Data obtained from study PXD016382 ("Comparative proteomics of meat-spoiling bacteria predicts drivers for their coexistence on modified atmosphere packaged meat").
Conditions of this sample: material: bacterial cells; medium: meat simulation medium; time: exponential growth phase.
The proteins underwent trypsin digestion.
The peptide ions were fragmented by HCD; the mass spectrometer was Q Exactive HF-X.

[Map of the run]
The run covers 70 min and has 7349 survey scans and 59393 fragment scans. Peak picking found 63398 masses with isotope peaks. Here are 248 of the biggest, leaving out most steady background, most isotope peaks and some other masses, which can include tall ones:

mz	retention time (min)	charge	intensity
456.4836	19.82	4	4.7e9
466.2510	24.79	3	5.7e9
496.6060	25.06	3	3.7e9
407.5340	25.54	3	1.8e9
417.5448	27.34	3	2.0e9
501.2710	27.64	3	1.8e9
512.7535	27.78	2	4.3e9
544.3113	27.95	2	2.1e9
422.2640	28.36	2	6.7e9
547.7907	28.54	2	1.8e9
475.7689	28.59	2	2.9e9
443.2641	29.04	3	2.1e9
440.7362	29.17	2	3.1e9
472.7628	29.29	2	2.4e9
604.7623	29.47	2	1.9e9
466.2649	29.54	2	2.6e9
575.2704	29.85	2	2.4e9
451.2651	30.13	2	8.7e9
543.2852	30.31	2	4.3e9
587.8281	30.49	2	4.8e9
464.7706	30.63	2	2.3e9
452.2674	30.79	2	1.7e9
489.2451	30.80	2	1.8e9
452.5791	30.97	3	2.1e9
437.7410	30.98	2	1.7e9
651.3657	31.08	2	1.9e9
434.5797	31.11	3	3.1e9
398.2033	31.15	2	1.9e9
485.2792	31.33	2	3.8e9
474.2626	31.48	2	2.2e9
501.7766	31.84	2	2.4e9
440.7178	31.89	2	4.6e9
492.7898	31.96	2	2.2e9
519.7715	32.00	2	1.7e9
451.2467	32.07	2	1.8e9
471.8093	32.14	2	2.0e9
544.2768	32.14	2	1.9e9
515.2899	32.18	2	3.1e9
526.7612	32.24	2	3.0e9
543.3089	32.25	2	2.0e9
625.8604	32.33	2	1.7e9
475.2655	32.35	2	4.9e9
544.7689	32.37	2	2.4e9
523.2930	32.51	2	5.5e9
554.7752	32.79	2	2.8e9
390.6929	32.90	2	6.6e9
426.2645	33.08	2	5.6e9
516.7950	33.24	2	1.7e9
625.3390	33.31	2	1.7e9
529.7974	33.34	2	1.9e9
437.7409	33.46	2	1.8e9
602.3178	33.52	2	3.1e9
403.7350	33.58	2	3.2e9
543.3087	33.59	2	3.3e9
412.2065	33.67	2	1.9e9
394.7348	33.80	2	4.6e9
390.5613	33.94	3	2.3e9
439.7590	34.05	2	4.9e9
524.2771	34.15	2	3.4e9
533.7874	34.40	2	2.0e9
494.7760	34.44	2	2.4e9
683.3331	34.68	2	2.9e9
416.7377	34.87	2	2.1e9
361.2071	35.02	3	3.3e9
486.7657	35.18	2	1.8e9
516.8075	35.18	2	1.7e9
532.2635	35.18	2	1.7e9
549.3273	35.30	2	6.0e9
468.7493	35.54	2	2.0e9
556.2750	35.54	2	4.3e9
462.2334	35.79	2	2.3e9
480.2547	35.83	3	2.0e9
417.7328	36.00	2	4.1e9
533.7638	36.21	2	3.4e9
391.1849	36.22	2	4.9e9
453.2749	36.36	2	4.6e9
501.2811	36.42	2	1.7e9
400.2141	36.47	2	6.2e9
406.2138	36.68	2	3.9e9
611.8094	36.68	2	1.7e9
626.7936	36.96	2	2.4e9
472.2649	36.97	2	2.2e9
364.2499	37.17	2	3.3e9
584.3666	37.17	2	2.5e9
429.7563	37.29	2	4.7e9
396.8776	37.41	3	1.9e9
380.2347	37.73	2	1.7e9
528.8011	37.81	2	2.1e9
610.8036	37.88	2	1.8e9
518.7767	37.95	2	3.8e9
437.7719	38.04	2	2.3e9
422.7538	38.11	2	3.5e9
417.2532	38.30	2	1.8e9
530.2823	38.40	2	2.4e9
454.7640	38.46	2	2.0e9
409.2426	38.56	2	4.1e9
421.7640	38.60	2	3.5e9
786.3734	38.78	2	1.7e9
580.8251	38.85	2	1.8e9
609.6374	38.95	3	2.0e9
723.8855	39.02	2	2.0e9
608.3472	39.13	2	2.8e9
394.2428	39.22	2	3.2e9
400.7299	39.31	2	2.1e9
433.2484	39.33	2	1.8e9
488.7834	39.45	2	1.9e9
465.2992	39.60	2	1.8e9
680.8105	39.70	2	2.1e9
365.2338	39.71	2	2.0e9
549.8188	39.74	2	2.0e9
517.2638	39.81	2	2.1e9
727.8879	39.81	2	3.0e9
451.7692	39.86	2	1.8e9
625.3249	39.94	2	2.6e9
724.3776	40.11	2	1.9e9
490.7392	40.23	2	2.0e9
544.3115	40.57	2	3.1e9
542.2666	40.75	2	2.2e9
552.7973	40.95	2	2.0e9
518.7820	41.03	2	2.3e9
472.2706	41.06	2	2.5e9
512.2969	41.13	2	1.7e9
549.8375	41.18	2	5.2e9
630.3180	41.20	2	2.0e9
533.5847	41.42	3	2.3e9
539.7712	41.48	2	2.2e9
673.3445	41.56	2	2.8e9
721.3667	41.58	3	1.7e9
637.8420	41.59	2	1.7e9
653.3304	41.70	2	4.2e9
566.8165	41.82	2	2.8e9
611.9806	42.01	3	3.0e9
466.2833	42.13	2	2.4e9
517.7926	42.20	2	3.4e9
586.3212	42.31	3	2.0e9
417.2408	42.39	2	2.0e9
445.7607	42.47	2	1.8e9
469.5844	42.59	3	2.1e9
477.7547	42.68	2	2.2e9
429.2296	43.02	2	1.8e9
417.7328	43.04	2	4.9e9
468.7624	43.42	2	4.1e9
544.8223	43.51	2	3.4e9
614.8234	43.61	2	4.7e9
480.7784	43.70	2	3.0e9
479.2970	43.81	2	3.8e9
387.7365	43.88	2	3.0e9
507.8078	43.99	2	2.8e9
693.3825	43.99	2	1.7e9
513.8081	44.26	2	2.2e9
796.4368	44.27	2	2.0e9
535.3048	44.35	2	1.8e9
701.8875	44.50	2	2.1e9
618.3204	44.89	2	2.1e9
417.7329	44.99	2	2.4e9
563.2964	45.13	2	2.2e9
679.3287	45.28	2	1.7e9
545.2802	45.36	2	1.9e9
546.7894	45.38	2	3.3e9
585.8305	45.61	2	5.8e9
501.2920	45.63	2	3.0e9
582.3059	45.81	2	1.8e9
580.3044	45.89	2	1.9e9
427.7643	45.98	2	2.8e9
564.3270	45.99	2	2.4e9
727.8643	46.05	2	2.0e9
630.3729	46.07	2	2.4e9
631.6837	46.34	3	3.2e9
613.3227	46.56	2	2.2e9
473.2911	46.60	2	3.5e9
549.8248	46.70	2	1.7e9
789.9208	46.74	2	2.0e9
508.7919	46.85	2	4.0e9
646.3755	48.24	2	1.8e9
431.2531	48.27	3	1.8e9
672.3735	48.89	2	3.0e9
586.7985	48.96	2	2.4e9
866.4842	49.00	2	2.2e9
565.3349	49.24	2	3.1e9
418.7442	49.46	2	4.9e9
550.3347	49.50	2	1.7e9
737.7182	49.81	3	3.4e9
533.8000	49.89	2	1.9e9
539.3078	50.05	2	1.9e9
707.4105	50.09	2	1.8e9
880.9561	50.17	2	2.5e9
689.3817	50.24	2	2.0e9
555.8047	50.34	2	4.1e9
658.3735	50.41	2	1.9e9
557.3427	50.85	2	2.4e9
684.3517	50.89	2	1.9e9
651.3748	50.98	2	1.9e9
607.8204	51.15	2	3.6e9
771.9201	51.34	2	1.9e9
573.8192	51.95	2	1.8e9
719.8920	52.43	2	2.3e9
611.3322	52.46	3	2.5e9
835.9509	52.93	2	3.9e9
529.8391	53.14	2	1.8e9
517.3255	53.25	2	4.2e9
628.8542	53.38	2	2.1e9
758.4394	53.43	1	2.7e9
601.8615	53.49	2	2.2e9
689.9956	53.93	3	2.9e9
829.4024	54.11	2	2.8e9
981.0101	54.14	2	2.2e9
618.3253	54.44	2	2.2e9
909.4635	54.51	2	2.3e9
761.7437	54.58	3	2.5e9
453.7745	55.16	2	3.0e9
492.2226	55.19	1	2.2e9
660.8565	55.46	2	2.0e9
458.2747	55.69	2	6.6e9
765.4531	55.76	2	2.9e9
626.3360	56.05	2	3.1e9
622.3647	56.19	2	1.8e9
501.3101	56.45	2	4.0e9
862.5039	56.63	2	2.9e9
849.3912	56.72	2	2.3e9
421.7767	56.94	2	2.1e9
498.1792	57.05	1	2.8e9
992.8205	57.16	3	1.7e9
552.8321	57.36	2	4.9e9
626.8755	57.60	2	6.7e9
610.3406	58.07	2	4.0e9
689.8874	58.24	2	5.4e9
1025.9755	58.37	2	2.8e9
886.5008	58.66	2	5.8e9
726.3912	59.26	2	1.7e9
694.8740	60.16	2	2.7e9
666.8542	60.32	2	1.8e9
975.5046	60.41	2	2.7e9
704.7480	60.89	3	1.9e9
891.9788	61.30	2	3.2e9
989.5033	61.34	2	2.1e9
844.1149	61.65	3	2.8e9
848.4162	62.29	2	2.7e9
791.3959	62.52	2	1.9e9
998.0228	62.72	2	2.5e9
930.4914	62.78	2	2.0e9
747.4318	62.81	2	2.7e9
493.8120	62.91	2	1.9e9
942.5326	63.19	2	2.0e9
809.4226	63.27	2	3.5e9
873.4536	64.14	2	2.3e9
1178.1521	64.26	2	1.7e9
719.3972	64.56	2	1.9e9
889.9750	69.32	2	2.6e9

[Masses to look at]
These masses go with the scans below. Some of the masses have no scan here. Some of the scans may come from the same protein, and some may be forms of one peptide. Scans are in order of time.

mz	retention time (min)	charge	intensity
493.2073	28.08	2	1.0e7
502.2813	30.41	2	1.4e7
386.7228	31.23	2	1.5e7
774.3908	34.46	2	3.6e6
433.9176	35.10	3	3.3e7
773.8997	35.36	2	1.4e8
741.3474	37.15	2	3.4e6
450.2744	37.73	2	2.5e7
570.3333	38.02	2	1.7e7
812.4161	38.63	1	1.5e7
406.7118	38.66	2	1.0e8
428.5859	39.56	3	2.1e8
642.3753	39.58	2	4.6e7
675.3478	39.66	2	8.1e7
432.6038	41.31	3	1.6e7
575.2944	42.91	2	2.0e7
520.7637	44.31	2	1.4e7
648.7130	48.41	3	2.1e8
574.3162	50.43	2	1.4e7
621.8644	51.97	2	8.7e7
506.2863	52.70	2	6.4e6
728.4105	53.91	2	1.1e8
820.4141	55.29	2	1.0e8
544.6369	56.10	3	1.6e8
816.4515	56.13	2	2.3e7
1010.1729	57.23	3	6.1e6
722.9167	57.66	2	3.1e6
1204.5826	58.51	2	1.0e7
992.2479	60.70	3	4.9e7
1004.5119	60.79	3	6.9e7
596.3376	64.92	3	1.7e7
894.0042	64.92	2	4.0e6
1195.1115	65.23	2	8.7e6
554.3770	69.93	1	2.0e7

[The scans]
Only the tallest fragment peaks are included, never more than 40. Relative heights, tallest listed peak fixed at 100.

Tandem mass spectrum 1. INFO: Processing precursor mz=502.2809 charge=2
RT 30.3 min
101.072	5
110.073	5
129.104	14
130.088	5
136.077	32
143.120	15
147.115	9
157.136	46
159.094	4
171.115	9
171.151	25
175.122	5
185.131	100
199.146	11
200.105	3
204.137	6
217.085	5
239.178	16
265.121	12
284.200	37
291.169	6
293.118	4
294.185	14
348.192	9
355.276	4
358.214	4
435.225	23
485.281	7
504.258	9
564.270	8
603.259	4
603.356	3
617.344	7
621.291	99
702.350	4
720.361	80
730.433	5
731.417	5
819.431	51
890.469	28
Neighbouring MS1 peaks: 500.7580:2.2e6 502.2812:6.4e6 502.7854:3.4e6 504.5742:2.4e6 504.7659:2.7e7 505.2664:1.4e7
Best hit: IAVVGESGSGK
ID confidence: firm
Labelled peaks: y(1)-18 (129.104), y(1)-17 (130.088), internal AV-28 (143.120), y(1) (147.115), a(2) (157.136), internal AV (171.115), internal VV-28 (171.151), b(2) (185.131), internal VV (199.146), y(2) (204.137), internal ES (217.085), b(3) (284.200), y(3) (291.169), y(4) (348.192), y(5) (435.225), y(6) (564.270), y(7) (621.291), y(8)-18 (702.350), y(8) (720.361), y(9) (819.431), y(10) (890.469)

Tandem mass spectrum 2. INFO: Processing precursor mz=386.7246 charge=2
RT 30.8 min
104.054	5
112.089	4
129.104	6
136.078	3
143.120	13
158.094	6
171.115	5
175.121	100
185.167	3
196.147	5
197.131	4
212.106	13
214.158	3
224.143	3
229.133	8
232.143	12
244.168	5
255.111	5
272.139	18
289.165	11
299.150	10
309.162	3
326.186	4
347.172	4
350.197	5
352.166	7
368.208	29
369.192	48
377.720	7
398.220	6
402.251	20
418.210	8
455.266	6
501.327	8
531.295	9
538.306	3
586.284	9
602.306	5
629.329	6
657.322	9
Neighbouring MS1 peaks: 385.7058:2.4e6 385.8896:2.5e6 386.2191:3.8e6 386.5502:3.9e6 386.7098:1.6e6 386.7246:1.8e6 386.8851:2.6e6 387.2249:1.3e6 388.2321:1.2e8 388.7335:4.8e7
Best hit: QLIEGGR
ID confidence: fair
Other possibilities: QLLADGR (speculative)
More than one peptide fits the precursor and some of the fragments.
Labelled peaks (top candidate): imm(R-17) (112.089), y(1)-17 (158.094), y(1) (175.121), a(2) (214.158), b(2)-18 (224.143), y(2) (232.143), y(3)-17 (272.139), y(3) (289.165), p-18(2+) (377.720), y(4) (418.210), y(5) (531.295)

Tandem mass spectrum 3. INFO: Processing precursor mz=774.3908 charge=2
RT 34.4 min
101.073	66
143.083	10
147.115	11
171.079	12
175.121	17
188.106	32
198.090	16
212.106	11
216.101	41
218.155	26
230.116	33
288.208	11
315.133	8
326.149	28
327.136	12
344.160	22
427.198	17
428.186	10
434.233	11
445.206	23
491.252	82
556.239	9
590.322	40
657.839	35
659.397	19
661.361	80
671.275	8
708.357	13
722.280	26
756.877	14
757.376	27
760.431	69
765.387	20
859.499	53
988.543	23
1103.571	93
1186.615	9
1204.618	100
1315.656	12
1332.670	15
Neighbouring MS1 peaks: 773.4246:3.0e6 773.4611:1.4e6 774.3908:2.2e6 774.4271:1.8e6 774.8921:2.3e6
Best hit: NTQTN[+0.9840]EVVAVGSEAK
ID confidence: firm
Labelled peaks: imm(Q) (101.073), y(1) (147.115), a(2) (188.106), b(2)-18 (198.090), internal TQ-18 (212.106), b(2) (216.101), y(2) (218.155), internal TQ (230.116), b(3)-18 (326.149), b(3)-17 (327.136), b(3) (344.160), b(4)-18 (427.198), b(4)-17 (428.186), y(4) (434.233), b(4) (445.206), y(5) (491.252), y(6) (590.322), y(13)-18(2+) (657.839), y(7) (661.361), b(6)-18 (671.275), y(14)-18(2+) (708.357), y(8) (760.431), p-18(2+) (765.387), y(9) (859.499), y(10) (988.543), y(11) (1103.571), y(12)-18 (1186.615), y(12) (1204.618), y(13)-17 (1315.656), y(13) (1332.670)

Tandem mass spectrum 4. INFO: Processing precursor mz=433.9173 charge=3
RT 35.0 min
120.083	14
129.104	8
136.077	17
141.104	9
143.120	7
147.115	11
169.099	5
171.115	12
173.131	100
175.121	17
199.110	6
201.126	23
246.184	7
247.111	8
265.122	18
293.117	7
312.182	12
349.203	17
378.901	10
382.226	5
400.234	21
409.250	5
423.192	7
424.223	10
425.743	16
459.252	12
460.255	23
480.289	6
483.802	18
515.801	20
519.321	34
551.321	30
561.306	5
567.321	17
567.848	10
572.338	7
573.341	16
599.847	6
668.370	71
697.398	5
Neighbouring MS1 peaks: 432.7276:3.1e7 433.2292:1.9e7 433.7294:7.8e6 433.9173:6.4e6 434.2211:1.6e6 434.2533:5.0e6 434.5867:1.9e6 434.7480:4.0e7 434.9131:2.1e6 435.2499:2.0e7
Best hit: TPASIAAIRPM[+15.9949]R
ID confidence: good
Labelled peaks: a(2) (171.115), y(1) (175.121), b(2) (199.110), y(11)(3+) (400.234), y(9)-64(2+) (483.802), y(9)(2+) (515.801), y(10)-64(2+) (519.321), y(10)(2+) (551.321), y(11)-64(2+) (567.848), y(11)(2+) (599.847)
Likely interfering peptide: SLTSAYVK, charge 2, m/z 434.75; its peaks: y(1) (147.115), b(2) (201.126), y(2) (246.184), y(3) (409.250), y(4) (480.289), y(5) (567.321), y(6) (668.370)

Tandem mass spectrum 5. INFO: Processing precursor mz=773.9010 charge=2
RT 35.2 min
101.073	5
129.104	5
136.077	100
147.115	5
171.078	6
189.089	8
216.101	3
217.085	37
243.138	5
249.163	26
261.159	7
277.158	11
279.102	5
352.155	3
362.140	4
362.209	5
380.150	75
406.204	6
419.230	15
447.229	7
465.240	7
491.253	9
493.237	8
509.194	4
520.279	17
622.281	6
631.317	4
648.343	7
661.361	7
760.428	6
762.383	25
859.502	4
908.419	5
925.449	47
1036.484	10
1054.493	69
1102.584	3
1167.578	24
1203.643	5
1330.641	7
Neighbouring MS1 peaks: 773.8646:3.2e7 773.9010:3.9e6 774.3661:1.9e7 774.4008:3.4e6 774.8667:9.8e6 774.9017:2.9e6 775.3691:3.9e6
Relative to scan 3, the neutral mass is about 0.98 Da lighter. The peaks in common include scan 3's b(2), y(1), y(5), y(7), y(8) and y(9). Moved by the same mass: scan 3's y(11) to 1102.584, y(12) to 1203.643.
Best hit: NTQTNEVVAVGSEAK
ID confidence: good
Labelled peaks: imm(Q) (101.073), y(1)-18 (129.104), y(1) (147.115), b(2) (216.101), y(5) (491.253), y(7) (661.361), y(8) (760.428), y(9) (859.502), y(11) (1102.584), y(12) (1203.643)
Likely interfering peptide: TDYIEYNQTGTNK, charge 2, m/z 773.86; its peaks: b(2) (217.085), y(2) (261.159), y(3) (362.209), b(3) (380.150), y(4) (419.230), b(4) (493.237), y(5) (520.279), b(5) (622.281), y(6) (648.343), y(7) (762.383), y(8) (925.449), y(9) (1054.493), y(10) (1167.578), y(11) (1330.641)

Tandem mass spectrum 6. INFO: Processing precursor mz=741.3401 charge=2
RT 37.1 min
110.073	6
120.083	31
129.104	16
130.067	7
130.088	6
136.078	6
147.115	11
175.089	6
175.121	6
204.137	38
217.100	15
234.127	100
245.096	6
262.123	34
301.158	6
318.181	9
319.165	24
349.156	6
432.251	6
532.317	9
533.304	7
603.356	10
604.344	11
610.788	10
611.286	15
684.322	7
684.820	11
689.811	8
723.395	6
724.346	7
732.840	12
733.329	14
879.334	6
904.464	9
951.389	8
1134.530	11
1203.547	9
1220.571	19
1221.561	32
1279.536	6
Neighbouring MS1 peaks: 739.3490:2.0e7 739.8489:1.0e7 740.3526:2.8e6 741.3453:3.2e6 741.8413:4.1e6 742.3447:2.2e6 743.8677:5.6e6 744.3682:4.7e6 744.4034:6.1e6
Best hit: NFSDDYHATLNGK
ID confidence: good
Labelled peaks: imm(H) (110.073), imm(F) (120.083), y(1)-18 (129.104), y(1)-17 (130.088), imm(Y) (136.078), y(1) (147.115), y(2) (204.137), a(2) (234.127), b(2)-17 (245.096), b(2) (262.123), y(3)-17 (301.158), y(3) (318.181), b(3) (349.156), y(5) (532.317), y(6) (603.356), y(11)(2+) (610.788), y(12)(2+) (684.322), y(12)(2+) isotope (684.820), y(7)-17 (723.395), p-17(2+) (732.840), b(7) (879.334), y(11)-17 (1203.547), y(11) (1220.571)

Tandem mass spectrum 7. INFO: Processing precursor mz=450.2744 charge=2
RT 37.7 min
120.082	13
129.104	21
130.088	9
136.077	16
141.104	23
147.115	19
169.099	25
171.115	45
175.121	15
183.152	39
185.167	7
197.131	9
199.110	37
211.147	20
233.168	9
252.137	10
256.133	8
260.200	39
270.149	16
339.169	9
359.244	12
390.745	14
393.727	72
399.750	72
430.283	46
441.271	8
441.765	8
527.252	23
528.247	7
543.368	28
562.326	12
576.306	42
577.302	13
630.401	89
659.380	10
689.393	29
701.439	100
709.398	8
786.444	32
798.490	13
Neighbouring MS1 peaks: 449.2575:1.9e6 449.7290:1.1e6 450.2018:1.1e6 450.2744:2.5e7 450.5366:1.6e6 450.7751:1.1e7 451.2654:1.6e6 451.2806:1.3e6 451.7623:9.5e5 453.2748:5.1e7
Relative to scan 4, this peptide measures about 400.20 Da lighter. The peaks in common include scan 4's b(2) and y(1). Shifted by that mass, divided by the ion's charge: scan 4's y(11)(2+) to 399.750 (y(8)(2+) here).
Best hit: TPASIAAIR
ID confidence: firm
Labelled peaks: internal PA-28 (141.104), internal PA (169.099), a(2) (171.115), y(1) (175.121), b(2) (199.110), b(3)-18 (252.137), internal PAS (256.133), b(3) (270.149), b(4)-18 (339.169), y(3) (359.244), y(8)-18(2+) (390.745), y(8)(2+) (399.750), y(4) (430.283), p-18(2+) (441.271), p-17(2+) (441.765), y(5) (543.368), y(6) (630.401), y(7) (701.439), y(8) (798.490)

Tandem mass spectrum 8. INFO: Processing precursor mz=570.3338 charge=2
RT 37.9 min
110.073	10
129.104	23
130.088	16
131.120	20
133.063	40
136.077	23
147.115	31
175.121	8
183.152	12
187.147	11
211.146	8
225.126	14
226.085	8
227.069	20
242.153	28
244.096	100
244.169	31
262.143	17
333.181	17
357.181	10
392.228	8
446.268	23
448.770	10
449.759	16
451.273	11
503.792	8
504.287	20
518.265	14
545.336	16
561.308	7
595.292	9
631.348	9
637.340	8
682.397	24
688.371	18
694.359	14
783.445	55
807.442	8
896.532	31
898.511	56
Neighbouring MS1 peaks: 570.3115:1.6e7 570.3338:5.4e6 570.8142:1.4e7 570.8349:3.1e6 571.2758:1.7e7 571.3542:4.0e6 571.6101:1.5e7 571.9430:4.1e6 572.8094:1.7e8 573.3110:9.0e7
Best hit: IQPILENANK
ID confidence: tentative
Labelled peaks: y(1)-18 (129.104), y(1)-17 (130.088), y(1) (147.115), b(2)-17 (225.126), b(2) (242.153), y(7)-18(2+) (392.228), y(8)(2+) (449.759), y(6) (688.371), y(7)-18 (783.445), y(8) (898.511)
Likely interfering peptide: DQITHVLADK, charge 2, m/z 570.31; its peaks: b(2) (244.096), y(2) (262.143), y(3) (333.181), b(3) (357.181), y(4) (446.268), y(5) (545.336), b(5) (595.292), y(6) (682.397), b(6) (694.359), b(7) (807.442), y(8) (896.532)

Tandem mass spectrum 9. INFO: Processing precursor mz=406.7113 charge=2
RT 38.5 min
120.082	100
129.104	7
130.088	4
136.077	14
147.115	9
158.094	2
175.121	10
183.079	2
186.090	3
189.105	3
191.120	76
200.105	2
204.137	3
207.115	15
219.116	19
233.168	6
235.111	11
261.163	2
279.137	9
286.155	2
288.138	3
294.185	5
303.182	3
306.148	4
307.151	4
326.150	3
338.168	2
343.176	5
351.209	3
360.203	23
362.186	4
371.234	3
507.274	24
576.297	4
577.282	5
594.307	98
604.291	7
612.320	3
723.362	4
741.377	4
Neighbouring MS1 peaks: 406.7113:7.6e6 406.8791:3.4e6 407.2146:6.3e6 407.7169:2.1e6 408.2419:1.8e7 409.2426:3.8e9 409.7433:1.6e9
Best hit: AFSFGQR
ID confidence: firm
Labelled peaks: imm(F) (120.082), y(1)-17 (158.094), y(1) (175.121), internal GQ (186.090), a(2) (191.120), internal FS-28 (207.115), b(2) (219.116), internal FS (235.111), y(2)-17 (286.155), b(3)-18 (288.138), y(2) (303.182), b(3) (306.148), y(3)-17 (343.176), y(3) (360.203), y(6)-18(2+) (362.186), y(4) (507.274), y(5)-18 (576.297), y(5)-17 (577.282), y(5) (594.307), y(6)-18 (723.362), y(6) (741.377)

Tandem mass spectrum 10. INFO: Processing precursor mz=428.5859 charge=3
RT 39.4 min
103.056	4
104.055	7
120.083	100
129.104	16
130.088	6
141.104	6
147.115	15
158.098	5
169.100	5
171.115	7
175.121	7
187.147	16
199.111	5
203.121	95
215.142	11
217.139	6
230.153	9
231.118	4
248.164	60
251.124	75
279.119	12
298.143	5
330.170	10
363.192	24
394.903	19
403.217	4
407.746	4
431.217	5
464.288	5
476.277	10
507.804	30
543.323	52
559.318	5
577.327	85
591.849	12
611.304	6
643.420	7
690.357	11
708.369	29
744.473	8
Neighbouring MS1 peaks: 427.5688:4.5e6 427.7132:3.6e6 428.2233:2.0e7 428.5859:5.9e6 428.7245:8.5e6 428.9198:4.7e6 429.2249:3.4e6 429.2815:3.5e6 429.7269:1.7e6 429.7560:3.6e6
Against scan 4, this peptide measures about 15.99 Da lighter. Shared peaks include that scan's b(2) and y(1). Shifted by that mass, divided by the ion's charge: that scan's y(9)(2+) to 507.804, y(10)(2+) to 543.323, y(11)(2+) to 591.849, y(11)(3+) to 394.903.
Best hit: TPASIAAIRPMR
ID confidence: firm
Labelled peaks: imm(M) (104.055), a(2) (171.115), y(1) (175.121), b(2) (199.111), y(11)(3+) (394.903), y(3) (403.217), y(7)(2+) (407.746), y(8)(2+) (464.288), y(9)(2+) (507.804), y(10)(2+) (543.323), y(4) (559.318), y(11)(2+) (591.849)
Likely interfering peptide: FMTIDTK, charge 2, m/z 428.22; its peaks: y(1) (147.115), y(2) (248.164), b(2) (279.119), y(3) (363.192), y(4) (476.277), y(5) (577.327), y(6) (708.369)

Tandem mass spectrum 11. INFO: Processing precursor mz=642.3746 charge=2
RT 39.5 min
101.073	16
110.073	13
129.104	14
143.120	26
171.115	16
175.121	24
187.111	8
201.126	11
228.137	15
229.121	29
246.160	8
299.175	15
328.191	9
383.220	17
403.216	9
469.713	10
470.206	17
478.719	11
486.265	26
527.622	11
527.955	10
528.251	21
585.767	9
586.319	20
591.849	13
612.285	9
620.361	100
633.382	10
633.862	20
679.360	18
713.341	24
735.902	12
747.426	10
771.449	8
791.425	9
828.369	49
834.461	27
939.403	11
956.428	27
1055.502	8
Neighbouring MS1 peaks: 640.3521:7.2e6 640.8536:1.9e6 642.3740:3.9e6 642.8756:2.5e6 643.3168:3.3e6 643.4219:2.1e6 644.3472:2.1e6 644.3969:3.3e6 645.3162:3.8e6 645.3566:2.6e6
The same neutral mass as scan 10, in a different charge state and at about the same time. Recurring here: scan 10's y(1), y(3) and y(11)(2+).
Best hit: TPASIAAIRPMR
ID confidence: good
Labelled peaks: a(2) (171.115), y(1) (175.121), y(3) (403.216), y(11)(2+) (591.849), p-17(2+) (633.862)

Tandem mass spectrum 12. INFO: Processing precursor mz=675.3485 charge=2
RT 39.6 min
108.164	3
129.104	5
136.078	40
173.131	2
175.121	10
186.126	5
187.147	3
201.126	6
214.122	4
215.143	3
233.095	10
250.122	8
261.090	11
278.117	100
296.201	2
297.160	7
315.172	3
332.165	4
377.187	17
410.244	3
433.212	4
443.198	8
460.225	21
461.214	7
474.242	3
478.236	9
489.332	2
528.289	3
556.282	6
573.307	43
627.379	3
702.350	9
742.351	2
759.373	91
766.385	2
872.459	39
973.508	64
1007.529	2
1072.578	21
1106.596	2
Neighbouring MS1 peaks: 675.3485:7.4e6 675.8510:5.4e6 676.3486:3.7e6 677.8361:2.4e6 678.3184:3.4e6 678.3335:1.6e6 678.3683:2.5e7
Best hit: YNVTIGEPTAER
ID confidence: firm
Labelled peaks: imm(Y) (136.078), internal VT-28 (173.131), y(1) (175.121), internal NV-28 (186.126), internal TI-28 (187.147), internal VT (201.126), internal NV (214.122), internal TI (215.143), a(2) (250.122), b(2)-17 (261.090), b(2) (278.117), internal NVT-18 (297.160), internal NVT (315.172), b(3) (377.187), b(4)-18 (460.225), b(4)-17 (461.214), b(4) (478.236), y(5)-17 (556.282), y(5) (573.307), y(6) (702.350), y(7)-17 (742.351), y(7) (759.373), y(8) (872.459), y(9) (973.508), y(10) (1072.578)

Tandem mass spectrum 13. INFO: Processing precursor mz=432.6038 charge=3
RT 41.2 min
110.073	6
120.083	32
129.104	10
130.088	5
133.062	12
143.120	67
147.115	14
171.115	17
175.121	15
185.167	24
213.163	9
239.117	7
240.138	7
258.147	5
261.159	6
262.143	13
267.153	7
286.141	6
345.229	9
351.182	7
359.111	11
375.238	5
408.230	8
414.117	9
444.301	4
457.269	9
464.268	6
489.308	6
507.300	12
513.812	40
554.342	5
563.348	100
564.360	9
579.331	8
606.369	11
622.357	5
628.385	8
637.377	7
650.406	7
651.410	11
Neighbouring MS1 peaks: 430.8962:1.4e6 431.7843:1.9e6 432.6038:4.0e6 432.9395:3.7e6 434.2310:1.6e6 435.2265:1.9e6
Best hit: GIVLREPSVVAR
ID confidence: firm
Labelled peaks: a(2) (143.120), b(2) (171.115), y(1) (175.121), internal IV-28 (185.167), internal IV (213.163), y(3) (345.229), y(4) (444.301), y(8)(2+) (457.269), y(9)(2+) (513.812), y(10)-18(2+) (554.342), y(10)(2+) (563.348), y(6) (628.385), b(6)-18 (650.406)

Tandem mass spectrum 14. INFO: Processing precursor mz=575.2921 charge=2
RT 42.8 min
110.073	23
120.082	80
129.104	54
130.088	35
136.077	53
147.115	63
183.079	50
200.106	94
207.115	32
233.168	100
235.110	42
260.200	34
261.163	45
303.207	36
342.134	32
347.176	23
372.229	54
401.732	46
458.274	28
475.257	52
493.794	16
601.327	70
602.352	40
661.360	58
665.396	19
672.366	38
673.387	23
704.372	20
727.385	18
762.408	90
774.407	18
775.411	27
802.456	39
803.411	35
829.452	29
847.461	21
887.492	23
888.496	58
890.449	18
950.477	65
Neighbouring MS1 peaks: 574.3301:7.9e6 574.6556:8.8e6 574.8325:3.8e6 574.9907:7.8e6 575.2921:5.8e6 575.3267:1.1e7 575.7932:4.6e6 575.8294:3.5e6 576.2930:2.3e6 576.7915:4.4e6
Best hit: AQFMAPEDIK
ID confidence: firm
Labelled peaks: imm(F) (120.082), y(1)-18 (129.104), y(1)-17 (130.088), y(1) (147.115), b(2)-17 (183.079), b(2) (200.106), y(2) (260.200), internal PED (342.134), b(3) (347.176), y(5) (601.327), y(6) (672.366), y(7) (803.411), y(8) (950.477)
Likely interfering peptide: KATSTLASSITSVGDGVK, charge 3, m/z 574.66; its peaks: y(3) (303.207), y(5) (475.257), y(7) (661.360), y(8) (762.408), b(9) (847.461)

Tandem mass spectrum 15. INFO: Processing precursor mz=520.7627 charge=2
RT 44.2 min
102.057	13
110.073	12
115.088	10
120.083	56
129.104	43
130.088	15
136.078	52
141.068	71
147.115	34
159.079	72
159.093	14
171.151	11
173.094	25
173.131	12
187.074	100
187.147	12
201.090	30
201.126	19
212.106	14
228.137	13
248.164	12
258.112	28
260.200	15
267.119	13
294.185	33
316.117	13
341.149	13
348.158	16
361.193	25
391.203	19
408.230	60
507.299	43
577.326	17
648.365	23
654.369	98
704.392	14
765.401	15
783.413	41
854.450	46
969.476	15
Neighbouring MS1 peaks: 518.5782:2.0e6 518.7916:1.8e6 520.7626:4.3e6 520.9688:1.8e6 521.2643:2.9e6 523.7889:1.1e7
Best hit: ADAEFVNFK
ID confidence: firm
Labelled peaks: imm(E) (102.057), imm(F) (120.083), y(1)-18 (129.104), y(1)-17 (130.088), y(1) (147.115), a(2) (159.079), internal AE-28 (173.094), b(2) (187.074), internal AE (201.090), b(3) (258.112), y(2) (294.185), internal DAE (316.117), internal AEF (348.158), internal FVN (361.193), y(3)-17 (391.203), y(3) (408.230), y(4) (507.299), y(5) (654.369), y(6)-18 (765.401), y(6) (783.413), y(7) (854.450), y(8) (969.476)

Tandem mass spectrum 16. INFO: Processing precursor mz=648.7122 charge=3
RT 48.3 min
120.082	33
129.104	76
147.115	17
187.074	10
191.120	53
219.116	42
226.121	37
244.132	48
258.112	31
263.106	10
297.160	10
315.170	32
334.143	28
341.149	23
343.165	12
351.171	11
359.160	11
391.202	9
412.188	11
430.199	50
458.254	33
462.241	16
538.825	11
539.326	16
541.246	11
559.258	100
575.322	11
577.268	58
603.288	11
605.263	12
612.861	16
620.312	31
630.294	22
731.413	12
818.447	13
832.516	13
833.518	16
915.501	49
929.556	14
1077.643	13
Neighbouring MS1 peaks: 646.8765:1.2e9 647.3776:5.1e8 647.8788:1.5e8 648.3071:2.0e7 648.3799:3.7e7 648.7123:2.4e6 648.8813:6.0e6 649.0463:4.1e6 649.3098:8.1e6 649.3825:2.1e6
Best hit: IGKPYVTIGVPSGVTAVER as its M+1 isotope
ID confidence: good
Labelled peaks: y(9)(2+) (458.254), y(5) (575.322), y(7) (731.413), y(8) (818.447), y(9) (915.501), b(9) (929.556)

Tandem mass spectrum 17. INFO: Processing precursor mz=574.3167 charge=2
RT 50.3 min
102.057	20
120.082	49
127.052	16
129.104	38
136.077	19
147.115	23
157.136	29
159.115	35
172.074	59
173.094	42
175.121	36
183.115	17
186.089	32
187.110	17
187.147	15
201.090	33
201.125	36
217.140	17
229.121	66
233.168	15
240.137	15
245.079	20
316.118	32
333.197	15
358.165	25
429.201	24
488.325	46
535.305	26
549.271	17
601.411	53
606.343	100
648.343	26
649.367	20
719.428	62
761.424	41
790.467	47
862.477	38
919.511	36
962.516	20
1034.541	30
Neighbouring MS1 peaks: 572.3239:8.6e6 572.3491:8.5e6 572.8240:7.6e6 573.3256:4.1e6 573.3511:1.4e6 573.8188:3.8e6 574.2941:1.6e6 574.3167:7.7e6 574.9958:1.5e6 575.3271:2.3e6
Best hit: LDEAIANFVR
ID confidence: firm
Labelled peaks: imm(E) (102.057), imm(F) (120.082), internal EA-28 (173.094), y(1) (175.121), internal AN (186.089), internal EA (201.090), a(2) (201.125), b(2) (229.121), internal DE (245.079), internal DEA (316.118), b(3) (358.165), b(4) (429.201), y(4) (535.305), y(5) (606.343), y(6) (719.428), y(7) (790.467), y(8) (919.511), y(9) (1034.541)

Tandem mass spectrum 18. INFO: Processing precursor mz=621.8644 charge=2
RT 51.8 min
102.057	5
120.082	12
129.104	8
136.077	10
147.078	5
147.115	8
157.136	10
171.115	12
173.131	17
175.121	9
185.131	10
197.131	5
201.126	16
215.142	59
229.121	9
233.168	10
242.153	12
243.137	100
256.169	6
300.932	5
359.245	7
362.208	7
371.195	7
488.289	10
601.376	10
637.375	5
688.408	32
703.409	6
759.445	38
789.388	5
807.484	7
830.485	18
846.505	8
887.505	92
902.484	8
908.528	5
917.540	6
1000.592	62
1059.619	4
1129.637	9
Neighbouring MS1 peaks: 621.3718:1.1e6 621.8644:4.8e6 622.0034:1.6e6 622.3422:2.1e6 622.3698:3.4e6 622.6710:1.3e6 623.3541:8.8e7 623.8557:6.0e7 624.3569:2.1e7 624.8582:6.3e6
Best hit: IEIGAASLELAR
ID confidence: firm
Labelled peaks: imm(E) (102.057), internal IG (171.115), internal SL-28 (173.131), y(1) (175.121), internal SL (201.126), a(2) (215.142), internal IGA (242.153), b(2) (243.137), y(3) (359.245), internal EIGA (371.195), y(4) (488.289), y(5) (601.376), y(6) (688.408), y(7) (759.445), y(8) (830.485), y(9) (887.505), y(10) (1000.592), y(11) (1129.637)
Likely interfering peptide: ALAAAGLEVTSIK, charge 2, m/z 622.38; its peaks: y(1) (147.115), b(2) (185.131), b(3) (256.169), y(8) (846.505), y(9) (917.540), y(11) (1059.619)

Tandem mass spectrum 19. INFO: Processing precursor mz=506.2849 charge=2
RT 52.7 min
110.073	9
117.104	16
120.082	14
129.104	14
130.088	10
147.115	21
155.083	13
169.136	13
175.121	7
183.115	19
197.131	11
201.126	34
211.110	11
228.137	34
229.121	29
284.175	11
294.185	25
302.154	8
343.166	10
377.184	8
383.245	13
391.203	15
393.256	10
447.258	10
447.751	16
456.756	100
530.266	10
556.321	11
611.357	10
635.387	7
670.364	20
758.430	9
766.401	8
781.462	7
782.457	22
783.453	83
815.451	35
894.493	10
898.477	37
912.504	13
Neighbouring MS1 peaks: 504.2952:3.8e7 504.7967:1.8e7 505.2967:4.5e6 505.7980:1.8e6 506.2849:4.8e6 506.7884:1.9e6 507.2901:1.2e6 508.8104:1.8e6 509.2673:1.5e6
Best hit: LDINYVFK
ID confidence: firm
Labelled peaks: imm(F) (120.082), y(1)-18 (129.104), y(1)-17 (130.088), y(1) (147.115), a(2) (201.126), b(2)-18 (211.110), internal IN (228.137), b(2) (229.121), y(2) (294.185), internal DIN (343.166), internal NYV (377.184), internal INY (391.203), y(3) (393.256), y(4) (556.321), y(5) (670.364), y(6) (783.453), y(7) (898.477)

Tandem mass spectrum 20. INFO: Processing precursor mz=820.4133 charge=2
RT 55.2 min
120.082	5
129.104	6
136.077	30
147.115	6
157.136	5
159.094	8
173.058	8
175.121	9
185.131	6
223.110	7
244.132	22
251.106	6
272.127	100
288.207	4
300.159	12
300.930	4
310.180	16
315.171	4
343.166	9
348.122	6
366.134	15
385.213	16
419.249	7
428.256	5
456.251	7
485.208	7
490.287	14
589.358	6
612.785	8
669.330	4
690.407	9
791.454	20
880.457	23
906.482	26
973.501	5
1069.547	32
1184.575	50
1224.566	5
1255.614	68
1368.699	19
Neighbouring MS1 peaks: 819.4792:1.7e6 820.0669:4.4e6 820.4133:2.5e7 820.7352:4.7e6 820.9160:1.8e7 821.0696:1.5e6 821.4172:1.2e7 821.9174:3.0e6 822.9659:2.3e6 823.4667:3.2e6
Best hit: DGVIADYDTTVAMIR
ID confidence: firm
Labelled peaks: imm(Y) (136.077), internal IA-28 (157.136), b(2) (173.058), y(1) (175.121), internal IA (185.131), a(3) (244.132), b(3) (272.127), y(2) (288.207), internal IAD (300.159), b(4) (385.213), y(3) (419.249), a(5) (428.256), b(5) (456.251), y(4) (490.287), y(5) (589.358), y(6) (690.407), y(7) (791.454), y(8) (906.482), y(9) (1069.547), y(10) (1184.575), y(11) (1255.614), y(12) (1368.699)

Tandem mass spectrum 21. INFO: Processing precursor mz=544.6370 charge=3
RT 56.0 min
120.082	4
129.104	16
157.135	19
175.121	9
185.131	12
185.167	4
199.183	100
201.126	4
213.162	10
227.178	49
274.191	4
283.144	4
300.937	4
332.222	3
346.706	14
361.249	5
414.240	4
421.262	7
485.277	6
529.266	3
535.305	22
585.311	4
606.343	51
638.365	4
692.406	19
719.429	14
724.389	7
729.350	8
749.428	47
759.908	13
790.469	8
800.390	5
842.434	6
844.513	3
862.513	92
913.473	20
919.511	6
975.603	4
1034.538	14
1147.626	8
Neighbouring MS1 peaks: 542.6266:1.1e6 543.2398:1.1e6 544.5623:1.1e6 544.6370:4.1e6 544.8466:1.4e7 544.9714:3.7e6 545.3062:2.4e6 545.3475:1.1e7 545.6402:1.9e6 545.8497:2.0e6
Compared with scan 17, this peptide measures about 484.27 Da heavier. The peaks in common include scan 17's y(1), y(4), y(5), y(6), y(7), y(8) and y(9). Shifted by that mass: scan 17's b(3) to 842.434 (b(8) here), b(4) to 913.473 (b(9) here).
Best hit: IAGDKLDEAIANFVR
ID confidence: firm
Labelled peaks: imm(F) (120.082), a(2) (157.135), y(1) (175.121), b(2) (185.131), y(2) (274.191), internal GDKL (414.240), y(3) (421.262), b(5) (485.277), y(4) (535.305), y(5) (606.343), y(11)(2+) (638.365), y(6) (719.429), y(13)(2+) (724.389), y(14)(2+) (759.908), y(7) (790.469), b(8) (842.434), b(9) (913.473), y(8) (919.511), y(9) (1034.538), y(10) (1147.626)

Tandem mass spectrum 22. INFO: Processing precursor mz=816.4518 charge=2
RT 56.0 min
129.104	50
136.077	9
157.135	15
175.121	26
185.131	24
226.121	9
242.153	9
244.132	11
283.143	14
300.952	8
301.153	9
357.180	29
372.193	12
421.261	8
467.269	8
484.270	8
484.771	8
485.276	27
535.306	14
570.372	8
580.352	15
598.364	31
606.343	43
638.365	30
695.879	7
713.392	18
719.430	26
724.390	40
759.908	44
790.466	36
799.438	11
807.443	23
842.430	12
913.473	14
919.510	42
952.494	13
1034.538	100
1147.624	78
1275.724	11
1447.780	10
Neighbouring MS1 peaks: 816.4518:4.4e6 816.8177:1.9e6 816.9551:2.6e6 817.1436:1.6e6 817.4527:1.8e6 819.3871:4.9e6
The same neutral mass as scan 21, in a different charge state and at about the same time. Shared peaks include scan 21's y(6), y(7), y(8), y(9), y(10), y(11)(2+), y(13)(2+) and y(14)(2+).
Best hit: IAGDKLDEAIANFVR
ID confidence: firm
Labelled peaks: a(2) (157.135), y(1) (175.121), b(2) (185.131), b(3) (242.153), internal DK (244.132), internal GDK (301.153), b(4) (357.180), internal AGDK (372.193), y(3) (421.261), b(5)-18 (467.269), b(5) (485.276), y(4) (535.306), a(6) (570.372), b(6)-18 (580.352), b(6) (598.364), y(5) (606.343), y(11)(2+) (638.365), y(12)(2+) (695.879), b(7) (713.392), y(6) (719.430), y(13)(2+) (724.390), y(14)(2+) (759.908), y(7) (790.466), p-18(2+) (807.443), b(8) (842.430), b(9) (913.473), y(8) (919.510), y(9) (1034.538), y(10) (1147.624), y(11) (1275.724), y(13) (1447.780)

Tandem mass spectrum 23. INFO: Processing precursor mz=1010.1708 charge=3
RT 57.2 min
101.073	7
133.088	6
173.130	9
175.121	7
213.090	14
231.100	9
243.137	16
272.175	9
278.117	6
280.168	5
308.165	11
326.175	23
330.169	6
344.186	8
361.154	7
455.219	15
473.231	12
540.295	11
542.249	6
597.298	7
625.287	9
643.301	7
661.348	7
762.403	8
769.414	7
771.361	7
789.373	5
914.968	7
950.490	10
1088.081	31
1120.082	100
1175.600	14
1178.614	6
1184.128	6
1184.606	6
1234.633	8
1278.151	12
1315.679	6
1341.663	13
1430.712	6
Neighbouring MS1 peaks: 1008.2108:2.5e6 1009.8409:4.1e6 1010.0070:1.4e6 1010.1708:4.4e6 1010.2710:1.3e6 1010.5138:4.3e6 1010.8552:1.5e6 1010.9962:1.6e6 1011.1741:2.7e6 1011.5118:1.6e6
Best hit: ETLESTQPELAADVIDHGM[+15.9949]VLTGGGAMLR as its M+1 isotope
ID confidence: good
Labelled peaks: imm(Q) (101.073), y(1) (175.121), b(2)-18 (213.090), b(2) (231.100), internal LE (243.137), b(3)-18 (326.175), internal LES (330.169), b(3) (344.186), b(4)-18 (455.219), b(4) (473.231), b(5)-18 (542.249), internal PELAAD (597.298), b(6)-18 (643.301), y(7) (661.348), y(8) (762.403), b(7)-18 (771.361), b(7) (789.373), y(18)(2+) (914.968), y(19)(2+) (950.490), y(22)-64(2+) (1088.081), y(22)(2+) (1120.082), y(23)-17(2+) (1175.600), y(12) (1178.614), y(24)(2+) (1234.633), y(25)(2+) (1278.151), y(13) (1315.679), y(14) (1430.712)

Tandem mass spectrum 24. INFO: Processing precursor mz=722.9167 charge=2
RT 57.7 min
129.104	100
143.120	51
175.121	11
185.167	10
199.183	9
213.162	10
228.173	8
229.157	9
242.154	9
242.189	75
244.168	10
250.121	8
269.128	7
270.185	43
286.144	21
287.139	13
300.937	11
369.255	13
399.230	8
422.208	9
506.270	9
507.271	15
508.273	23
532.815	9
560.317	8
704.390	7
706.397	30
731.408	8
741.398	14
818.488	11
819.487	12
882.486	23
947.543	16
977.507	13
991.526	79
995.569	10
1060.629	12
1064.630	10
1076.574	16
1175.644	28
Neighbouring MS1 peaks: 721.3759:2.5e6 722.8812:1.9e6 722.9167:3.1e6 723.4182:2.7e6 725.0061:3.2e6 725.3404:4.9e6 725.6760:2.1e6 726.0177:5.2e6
Best hit: VADVLQIPAYLSR
ID confidence: good
Labelled peaks: a(2) (143.120), y(1) (175.121), b(3) (286.144), internal ADVL (399.230), y(6) (706.397), b(8)-18 (818.488), y(7) (819.487), y(8) (947.543), y(9) (1060.629)

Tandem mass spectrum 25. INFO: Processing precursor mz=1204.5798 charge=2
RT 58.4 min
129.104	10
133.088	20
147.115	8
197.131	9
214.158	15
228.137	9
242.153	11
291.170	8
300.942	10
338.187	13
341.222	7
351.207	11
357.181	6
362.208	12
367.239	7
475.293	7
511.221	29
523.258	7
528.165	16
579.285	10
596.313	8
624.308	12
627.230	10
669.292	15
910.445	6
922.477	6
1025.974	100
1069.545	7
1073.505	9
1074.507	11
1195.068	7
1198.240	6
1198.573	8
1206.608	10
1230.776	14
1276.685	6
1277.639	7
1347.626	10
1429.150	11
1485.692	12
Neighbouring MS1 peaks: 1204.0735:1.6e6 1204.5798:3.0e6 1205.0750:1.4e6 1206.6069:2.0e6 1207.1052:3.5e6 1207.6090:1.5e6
Best hit: QLGLADQYSDEIYQISEDYR as its M+2 isotope
ID confidence: fair
Labelled peaks: a(2) (214.158), b(2) (242.153), y(2) (338.187), y(5) (669.292), y(7) (910.445), y(8) (1073.505), y(8) isotope (1074.507), p-17(2+) (1195.068)

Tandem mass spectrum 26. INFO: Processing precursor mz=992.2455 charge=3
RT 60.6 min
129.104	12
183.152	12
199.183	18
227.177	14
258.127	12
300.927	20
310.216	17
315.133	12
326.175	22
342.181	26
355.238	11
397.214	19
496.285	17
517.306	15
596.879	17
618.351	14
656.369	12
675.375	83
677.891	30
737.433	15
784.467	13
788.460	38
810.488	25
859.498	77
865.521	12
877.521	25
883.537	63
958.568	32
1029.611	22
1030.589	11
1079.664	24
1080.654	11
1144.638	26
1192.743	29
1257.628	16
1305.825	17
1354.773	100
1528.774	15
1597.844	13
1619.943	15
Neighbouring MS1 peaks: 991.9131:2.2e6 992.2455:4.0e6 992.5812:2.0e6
Best hit: IIQEATKVPVLIANEPLDAVAIGTGEALK as its M+1 isotope
ID confidence: firm
Labelled peaks: y(1)-18 (129.104), a(2) (199.183), b(2) (227.177), internal PVL (310.216), internal ANE (315.133), internal PLD (326.175), b(3) (355.238), internal PLDA (397.214), internal PLDAV (496.285), y(5) (517.306), b(11)(2+) (596.879), y(6) (618.351), b(6) (656.369), y(7) (675.375), y(14)(2+) (677.891), b(7) (784.467), y(8) (788.460), b(15)(2+) (810.488), y(9) (859.498), b(8)-18 (865.521), b(8) (883.537), y(10) (958.568), y(11) (1029.611), b(10) (1079.664), y(12) (1144.638), b(11) (1192.743), b(12) (1305.825), y(14) (1354.773), y(16) (1597.844), b(15) (1619.943)

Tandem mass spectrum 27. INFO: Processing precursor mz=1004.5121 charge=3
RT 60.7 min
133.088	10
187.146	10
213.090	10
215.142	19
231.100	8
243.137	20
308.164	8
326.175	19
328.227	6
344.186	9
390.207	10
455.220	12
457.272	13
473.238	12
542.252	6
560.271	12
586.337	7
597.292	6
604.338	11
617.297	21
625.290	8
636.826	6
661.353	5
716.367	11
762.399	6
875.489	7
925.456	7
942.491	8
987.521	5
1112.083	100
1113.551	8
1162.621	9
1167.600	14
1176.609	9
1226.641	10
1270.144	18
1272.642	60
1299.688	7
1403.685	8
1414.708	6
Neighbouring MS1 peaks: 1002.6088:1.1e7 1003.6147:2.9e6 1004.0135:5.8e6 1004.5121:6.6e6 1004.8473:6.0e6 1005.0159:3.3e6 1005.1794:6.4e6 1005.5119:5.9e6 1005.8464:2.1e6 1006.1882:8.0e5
Best hit: ETLESTQPELAADVIDHGMVLTGGGAMLR
ID confidence: good
Labelled peaks: internal TL-28 (187.146), b(2)-18 (213.090), internal TL (215.142), b(2) (231.100), internal LE (243.137), b(3)-18 (326.175), b(3) (344.186), b(4)-18 (455.220), b(5)-18 (542.252), internal PELAAD (597.292), y(6) (604.338), y(7) (661.353), y(8) (762.399), y(9) (875.489), b(17)(2+) (925.456), y(19)(2+) (942.491), y(22)(2+) (1112.083), y(12) (1162.621), y(23)-17(2+) (1167.600), y(24)(2+) (1226.641), y(25)(2+) (1270.144), y(13) (1299.688), y(14) (1414.708)

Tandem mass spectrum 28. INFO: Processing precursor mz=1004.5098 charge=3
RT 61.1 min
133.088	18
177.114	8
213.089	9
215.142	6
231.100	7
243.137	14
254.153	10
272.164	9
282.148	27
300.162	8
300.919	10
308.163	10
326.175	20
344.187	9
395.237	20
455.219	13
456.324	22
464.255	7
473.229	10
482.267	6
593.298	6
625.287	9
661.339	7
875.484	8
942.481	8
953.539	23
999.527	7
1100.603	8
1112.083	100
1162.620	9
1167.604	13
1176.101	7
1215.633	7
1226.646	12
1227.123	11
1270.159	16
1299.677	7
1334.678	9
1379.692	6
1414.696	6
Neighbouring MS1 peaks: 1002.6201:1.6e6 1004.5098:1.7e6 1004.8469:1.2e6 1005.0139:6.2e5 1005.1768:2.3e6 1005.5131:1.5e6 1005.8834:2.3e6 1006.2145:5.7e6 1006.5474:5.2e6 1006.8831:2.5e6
Same precursor as scan 27 and at about the same time. The peaks in common include scan 27's y(9), y(12), y(13), y(14), y(19)(2+), y(22)(2+), y(24)(2+) and y(25)(2+).
Best hit: ETLESTQPELAADVIDHGMVLTGGGAMLR
ID confidence: good
Labelled peaks: b(2)-18 (213.089), internal TL (215.142), b(2) (231.100), internal LE (243.137), internal LTG-18 (254.153), internal LTG (272.164), b(3)-18 (326.175), b(3) (344.187), b(4)-18 (455.219), b(4) (473.229), internal PELAA (482.267), y(7) (661.339), y(9) (875.484), y(19)(2+) (942.481), y(22)(2+) (1112.083), y(12) (1162.620), y(23)-17(2+) (1167.604), y(23)(2+) (1176.101), y(24)(2+) (1226.646), y(25)(2+) (1270.159), y(13) (1299.677), y(26)(2+) (1334.678), y(14) (1414.696)

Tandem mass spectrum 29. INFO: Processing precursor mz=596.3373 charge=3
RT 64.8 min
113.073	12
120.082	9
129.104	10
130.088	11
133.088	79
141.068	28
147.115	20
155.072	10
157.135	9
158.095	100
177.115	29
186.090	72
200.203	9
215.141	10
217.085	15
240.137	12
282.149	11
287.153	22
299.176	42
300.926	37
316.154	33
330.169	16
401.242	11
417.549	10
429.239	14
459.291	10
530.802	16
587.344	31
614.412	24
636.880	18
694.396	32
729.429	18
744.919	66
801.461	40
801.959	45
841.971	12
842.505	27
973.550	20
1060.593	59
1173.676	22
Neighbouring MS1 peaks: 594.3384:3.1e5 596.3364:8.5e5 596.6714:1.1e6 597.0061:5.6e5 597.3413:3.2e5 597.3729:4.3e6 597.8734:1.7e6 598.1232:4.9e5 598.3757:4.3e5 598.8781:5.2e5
Best hit: NALTDVLSMIDRPTIK
ID confidence: firm
Labelled peaks: y(1)-18 (129.104), y(1)-17 (130.088), y(1) (147.115), a(2) (158.095), b(2) (186.090), internal LT (215.141), internal TD (217.085), b(3)-17 (282.149), b(3) (299.176), internal TDV (316.154), internal LTD (330.169), internal LTDV (429.239), y(9)(2+) (530.802), y(10)(2+) (587.344), y(5) (614.412), y(11)(2+) (636.880), y(12)(2+) (694.396), y(6) (729.429), y(13)(2+) (744.919), y(14)(2+) (801.461), y(14)(2+) isotope (801.959), y(8) (973.550), y(9) (1060.593), y(10) (1173.676)

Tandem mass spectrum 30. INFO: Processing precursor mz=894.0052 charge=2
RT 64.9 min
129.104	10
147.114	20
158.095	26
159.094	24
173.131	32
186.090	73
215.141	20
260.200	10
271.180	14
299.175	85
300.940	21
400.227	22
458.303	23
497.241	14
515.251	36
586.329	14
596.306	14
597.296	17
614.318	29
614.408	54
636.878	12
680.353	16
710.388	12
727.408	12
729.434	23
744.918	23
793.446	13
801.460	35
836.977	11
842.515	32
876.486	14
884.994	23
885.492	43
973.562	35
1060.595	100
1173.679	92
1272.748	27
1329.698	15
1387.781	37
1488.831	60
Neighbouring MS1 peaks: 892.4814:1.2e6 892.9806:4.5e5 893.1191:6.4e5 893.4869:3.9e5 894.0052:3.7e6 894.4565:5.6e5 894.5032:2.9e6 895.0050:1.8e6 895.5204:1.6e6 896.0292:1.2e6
Same neutral mass as scan 29, at another charge and at about the same time. The peaks in common include that scan's y(5), y(6), y(8), y(9), y(10), y(11)(2+), y(13)(2+) and y(14)(2+).
Best hit: NALTDVLSMIDRPTIK
ID confidence: firm
Labelled peaks: y(1)-18 (129.104), y(1) (147.114), a(2) (158.095), b(2) (186.090), internal LT (215.141), y(2) (260.200), a(3) (271.180), b(3) (299.175), b(4) (400.227), y(4) (458.303), b(5)-18 (497.241), b(5) (515.251), a(6) (586.329), b(6)-18 (596.306), b(6)-17 (597.296), b(6) (614.318), y(5) (614.408), y(11)(2+) (636.878), b(7) (727.408), y(6) (729.434), y(13)(2+) (744.918), y(14)(2+) (801.460), y(15)(2+) (836.977), y(7) (842.515), p-18(2+) (884.994), p-17(2+) (885.492), y(8) (973.562), y(9) (1060.595), y(10) (1173.679), y(11) (1272.748), b(12) (1329.698), y(12) (1387.781), y(13) (1488.831)

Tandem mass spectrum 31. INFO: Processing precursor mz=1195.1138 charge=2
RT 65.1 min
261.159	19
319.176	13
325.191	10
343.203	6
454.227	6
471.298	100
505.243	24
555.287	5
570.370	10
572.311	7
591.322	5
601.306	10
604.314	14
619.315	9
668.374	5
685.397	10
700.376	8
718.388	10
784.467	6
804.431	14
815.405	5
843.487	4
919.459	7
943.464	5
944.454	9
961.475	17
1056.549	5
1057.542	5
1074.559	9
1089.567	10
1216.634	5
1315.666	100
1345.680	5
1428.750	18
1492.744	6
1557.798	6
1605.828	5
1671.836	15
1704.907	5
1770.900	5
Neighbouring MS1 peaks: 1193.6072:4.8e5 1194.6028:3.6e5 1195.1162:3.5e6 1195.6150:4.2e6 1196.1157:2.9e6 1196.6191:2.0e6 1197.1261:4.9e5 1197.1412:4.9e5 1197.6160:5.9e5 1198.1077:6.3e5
Best hit: AGLTEFVNELPEGLDSIVGESGR
ID confidence: firm
Labelled peaks: y(3) (319.176), b(4)-18 (325.191), b(4) (343.203), y(5) (505.243), a(6) (591.322), b(6)-18 (601.306), y(6) (604.314), b(6) (619.315), b(7)-18 (700.376), b(7) (718.388), y(8) (804.431), b(8)-17 (815.405), y(9) (919.459), b(9)-18 (943.464), b(9)-17 (944.454), b(9) (961.475), b(10)-18 (1056.549), b(10)-17 (1057.542), b(10) (1074.559), y(11) (1089.567), y(13) (1315.666), y(14) (1428.750), y(15) (1557.798), y(16) (1671.836), y(17) (1770.900)
Likely interfering peptide: AITTANIVLFEMNQSWVPINK, charge 2, m/z 1195.14; its peaks: y(2) (261.159), y(4) (471.298), y(5) (570.370), b(6) (572.311), b(7) (685.397), b(8) (784.467), y(7) (843.487), y(10) (1216.634), y(11) (1345.680), y(12) (1492.744), y(13) (1605.828), y(14) (1704.907)

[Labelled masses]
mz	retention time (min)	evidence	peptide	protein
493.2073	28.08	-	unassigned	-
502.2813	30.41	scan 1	IAVVGESGSGK	cydD
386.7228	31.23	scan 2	QLIEGGR (uncertain)	-
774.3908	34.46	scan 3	NTQTN[+0.9840]EVVAVGSEAK	mreB
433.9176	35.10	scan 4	TPASIAAIRPM[+15.9949]R	mreB
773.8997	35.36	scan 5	NTQTNEVVAVGSEAK	mreB
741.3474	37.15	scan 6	NFSDDYHATLNGK	cydD
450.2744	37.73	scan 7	TPASIAAIR	mreB
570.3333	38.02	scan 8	IQPILENANK (uncertain)	kdsA, if the peptide is right
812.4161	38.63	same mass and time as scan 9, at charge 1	AFSFGQR	mreB
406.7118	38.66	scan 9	AFSFGQR	mreB
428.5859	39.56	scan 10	TPASIAAIRPMR	mreB
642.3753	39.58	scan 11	TPASIAAIRPMR	mreB
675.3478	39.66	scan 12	YNVTIGEPTAER	mreB
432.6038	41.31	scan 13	GIVLREPSVVAR	mreB
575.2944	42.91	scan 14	AQFMAPEDIK	kdsA
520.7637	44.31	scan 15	ADAEFVNFK	cydD
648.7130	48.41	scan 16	IGKPYVTIGVPSGVTAVER as its M+1 isotope	mreB
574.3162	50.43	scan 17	LDEAIANFVR	mreB
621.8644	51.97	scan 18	IEIGAASLELAR	mreB
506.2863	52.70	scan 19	LDINYVFK	kdsA
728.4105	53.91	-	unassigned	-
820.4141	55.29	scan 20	DGVIADYDTTVAMIR	mreB
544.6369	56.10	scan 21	IAGDKLDEAIANFVR	mreB
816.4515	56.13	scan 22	IAGDKLDEAIANFVR	mreB
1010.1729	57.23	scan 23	ETLESTQPELAADVIDHGM[+15.9949]VLTGGGAMLR as its M+1 isotope	mreB
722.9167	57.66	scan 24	VADVLQIPAYLSR	kdsA
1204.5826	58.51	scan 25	QLGLADQYSDEIYQISEDYR as its M+2 isotope (uncertain)	cydD, if the peptide is right
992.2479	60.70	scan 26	IIQEATKVPVLIANEPLDAVAIGTGEALK as its M+1 isotope	mreB
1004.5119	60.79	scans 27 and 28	ETLESTQPELAADVIDHGMVLTGGGAMLR	mreB
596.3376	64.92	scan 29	NALTDVLSMIDRPTIK	a variant or close relative of cydD
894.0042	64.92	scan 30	NALTDVLSMIDRPTIK	a variant or close relative of cydD
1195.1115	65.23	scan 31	AGLTEFVNELPEGLDSIVGESGR	cydD
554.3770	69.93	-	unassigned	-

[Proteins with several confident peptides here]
- Scans 1, 6, 15, 29, 30 and 31: 5 peptides of Thiol reductant ABC exporter subunit CydD (cydD, A0A9Q3SWM3) or of its close relatives. Scan 25 may belong here too.
- Scans 3, 4, 5, 7, 9, 10, 11, 12, 13, 16, 17, 18, 20, 21, 22, 23, 26, 27 and 28: 13 peptides of Cell shape-determining protein MreB (mreB, A0A9Q3T0A9). These scans cover residues 2-8, 27-53, 59-85, 96-114, 180-194, 197-208, 211-222, 266-294 and 299-327 of its 335 residues.
- Scans 14, 19 and 24: 3 peptides of 3-deoxy-8-phosphooctulonate synthase (kdsA, A0A9Q3SXP5). These scans cover residues 47-54, 107-119 and 139-148 of its 283 residues. Scan 8 may belong here too.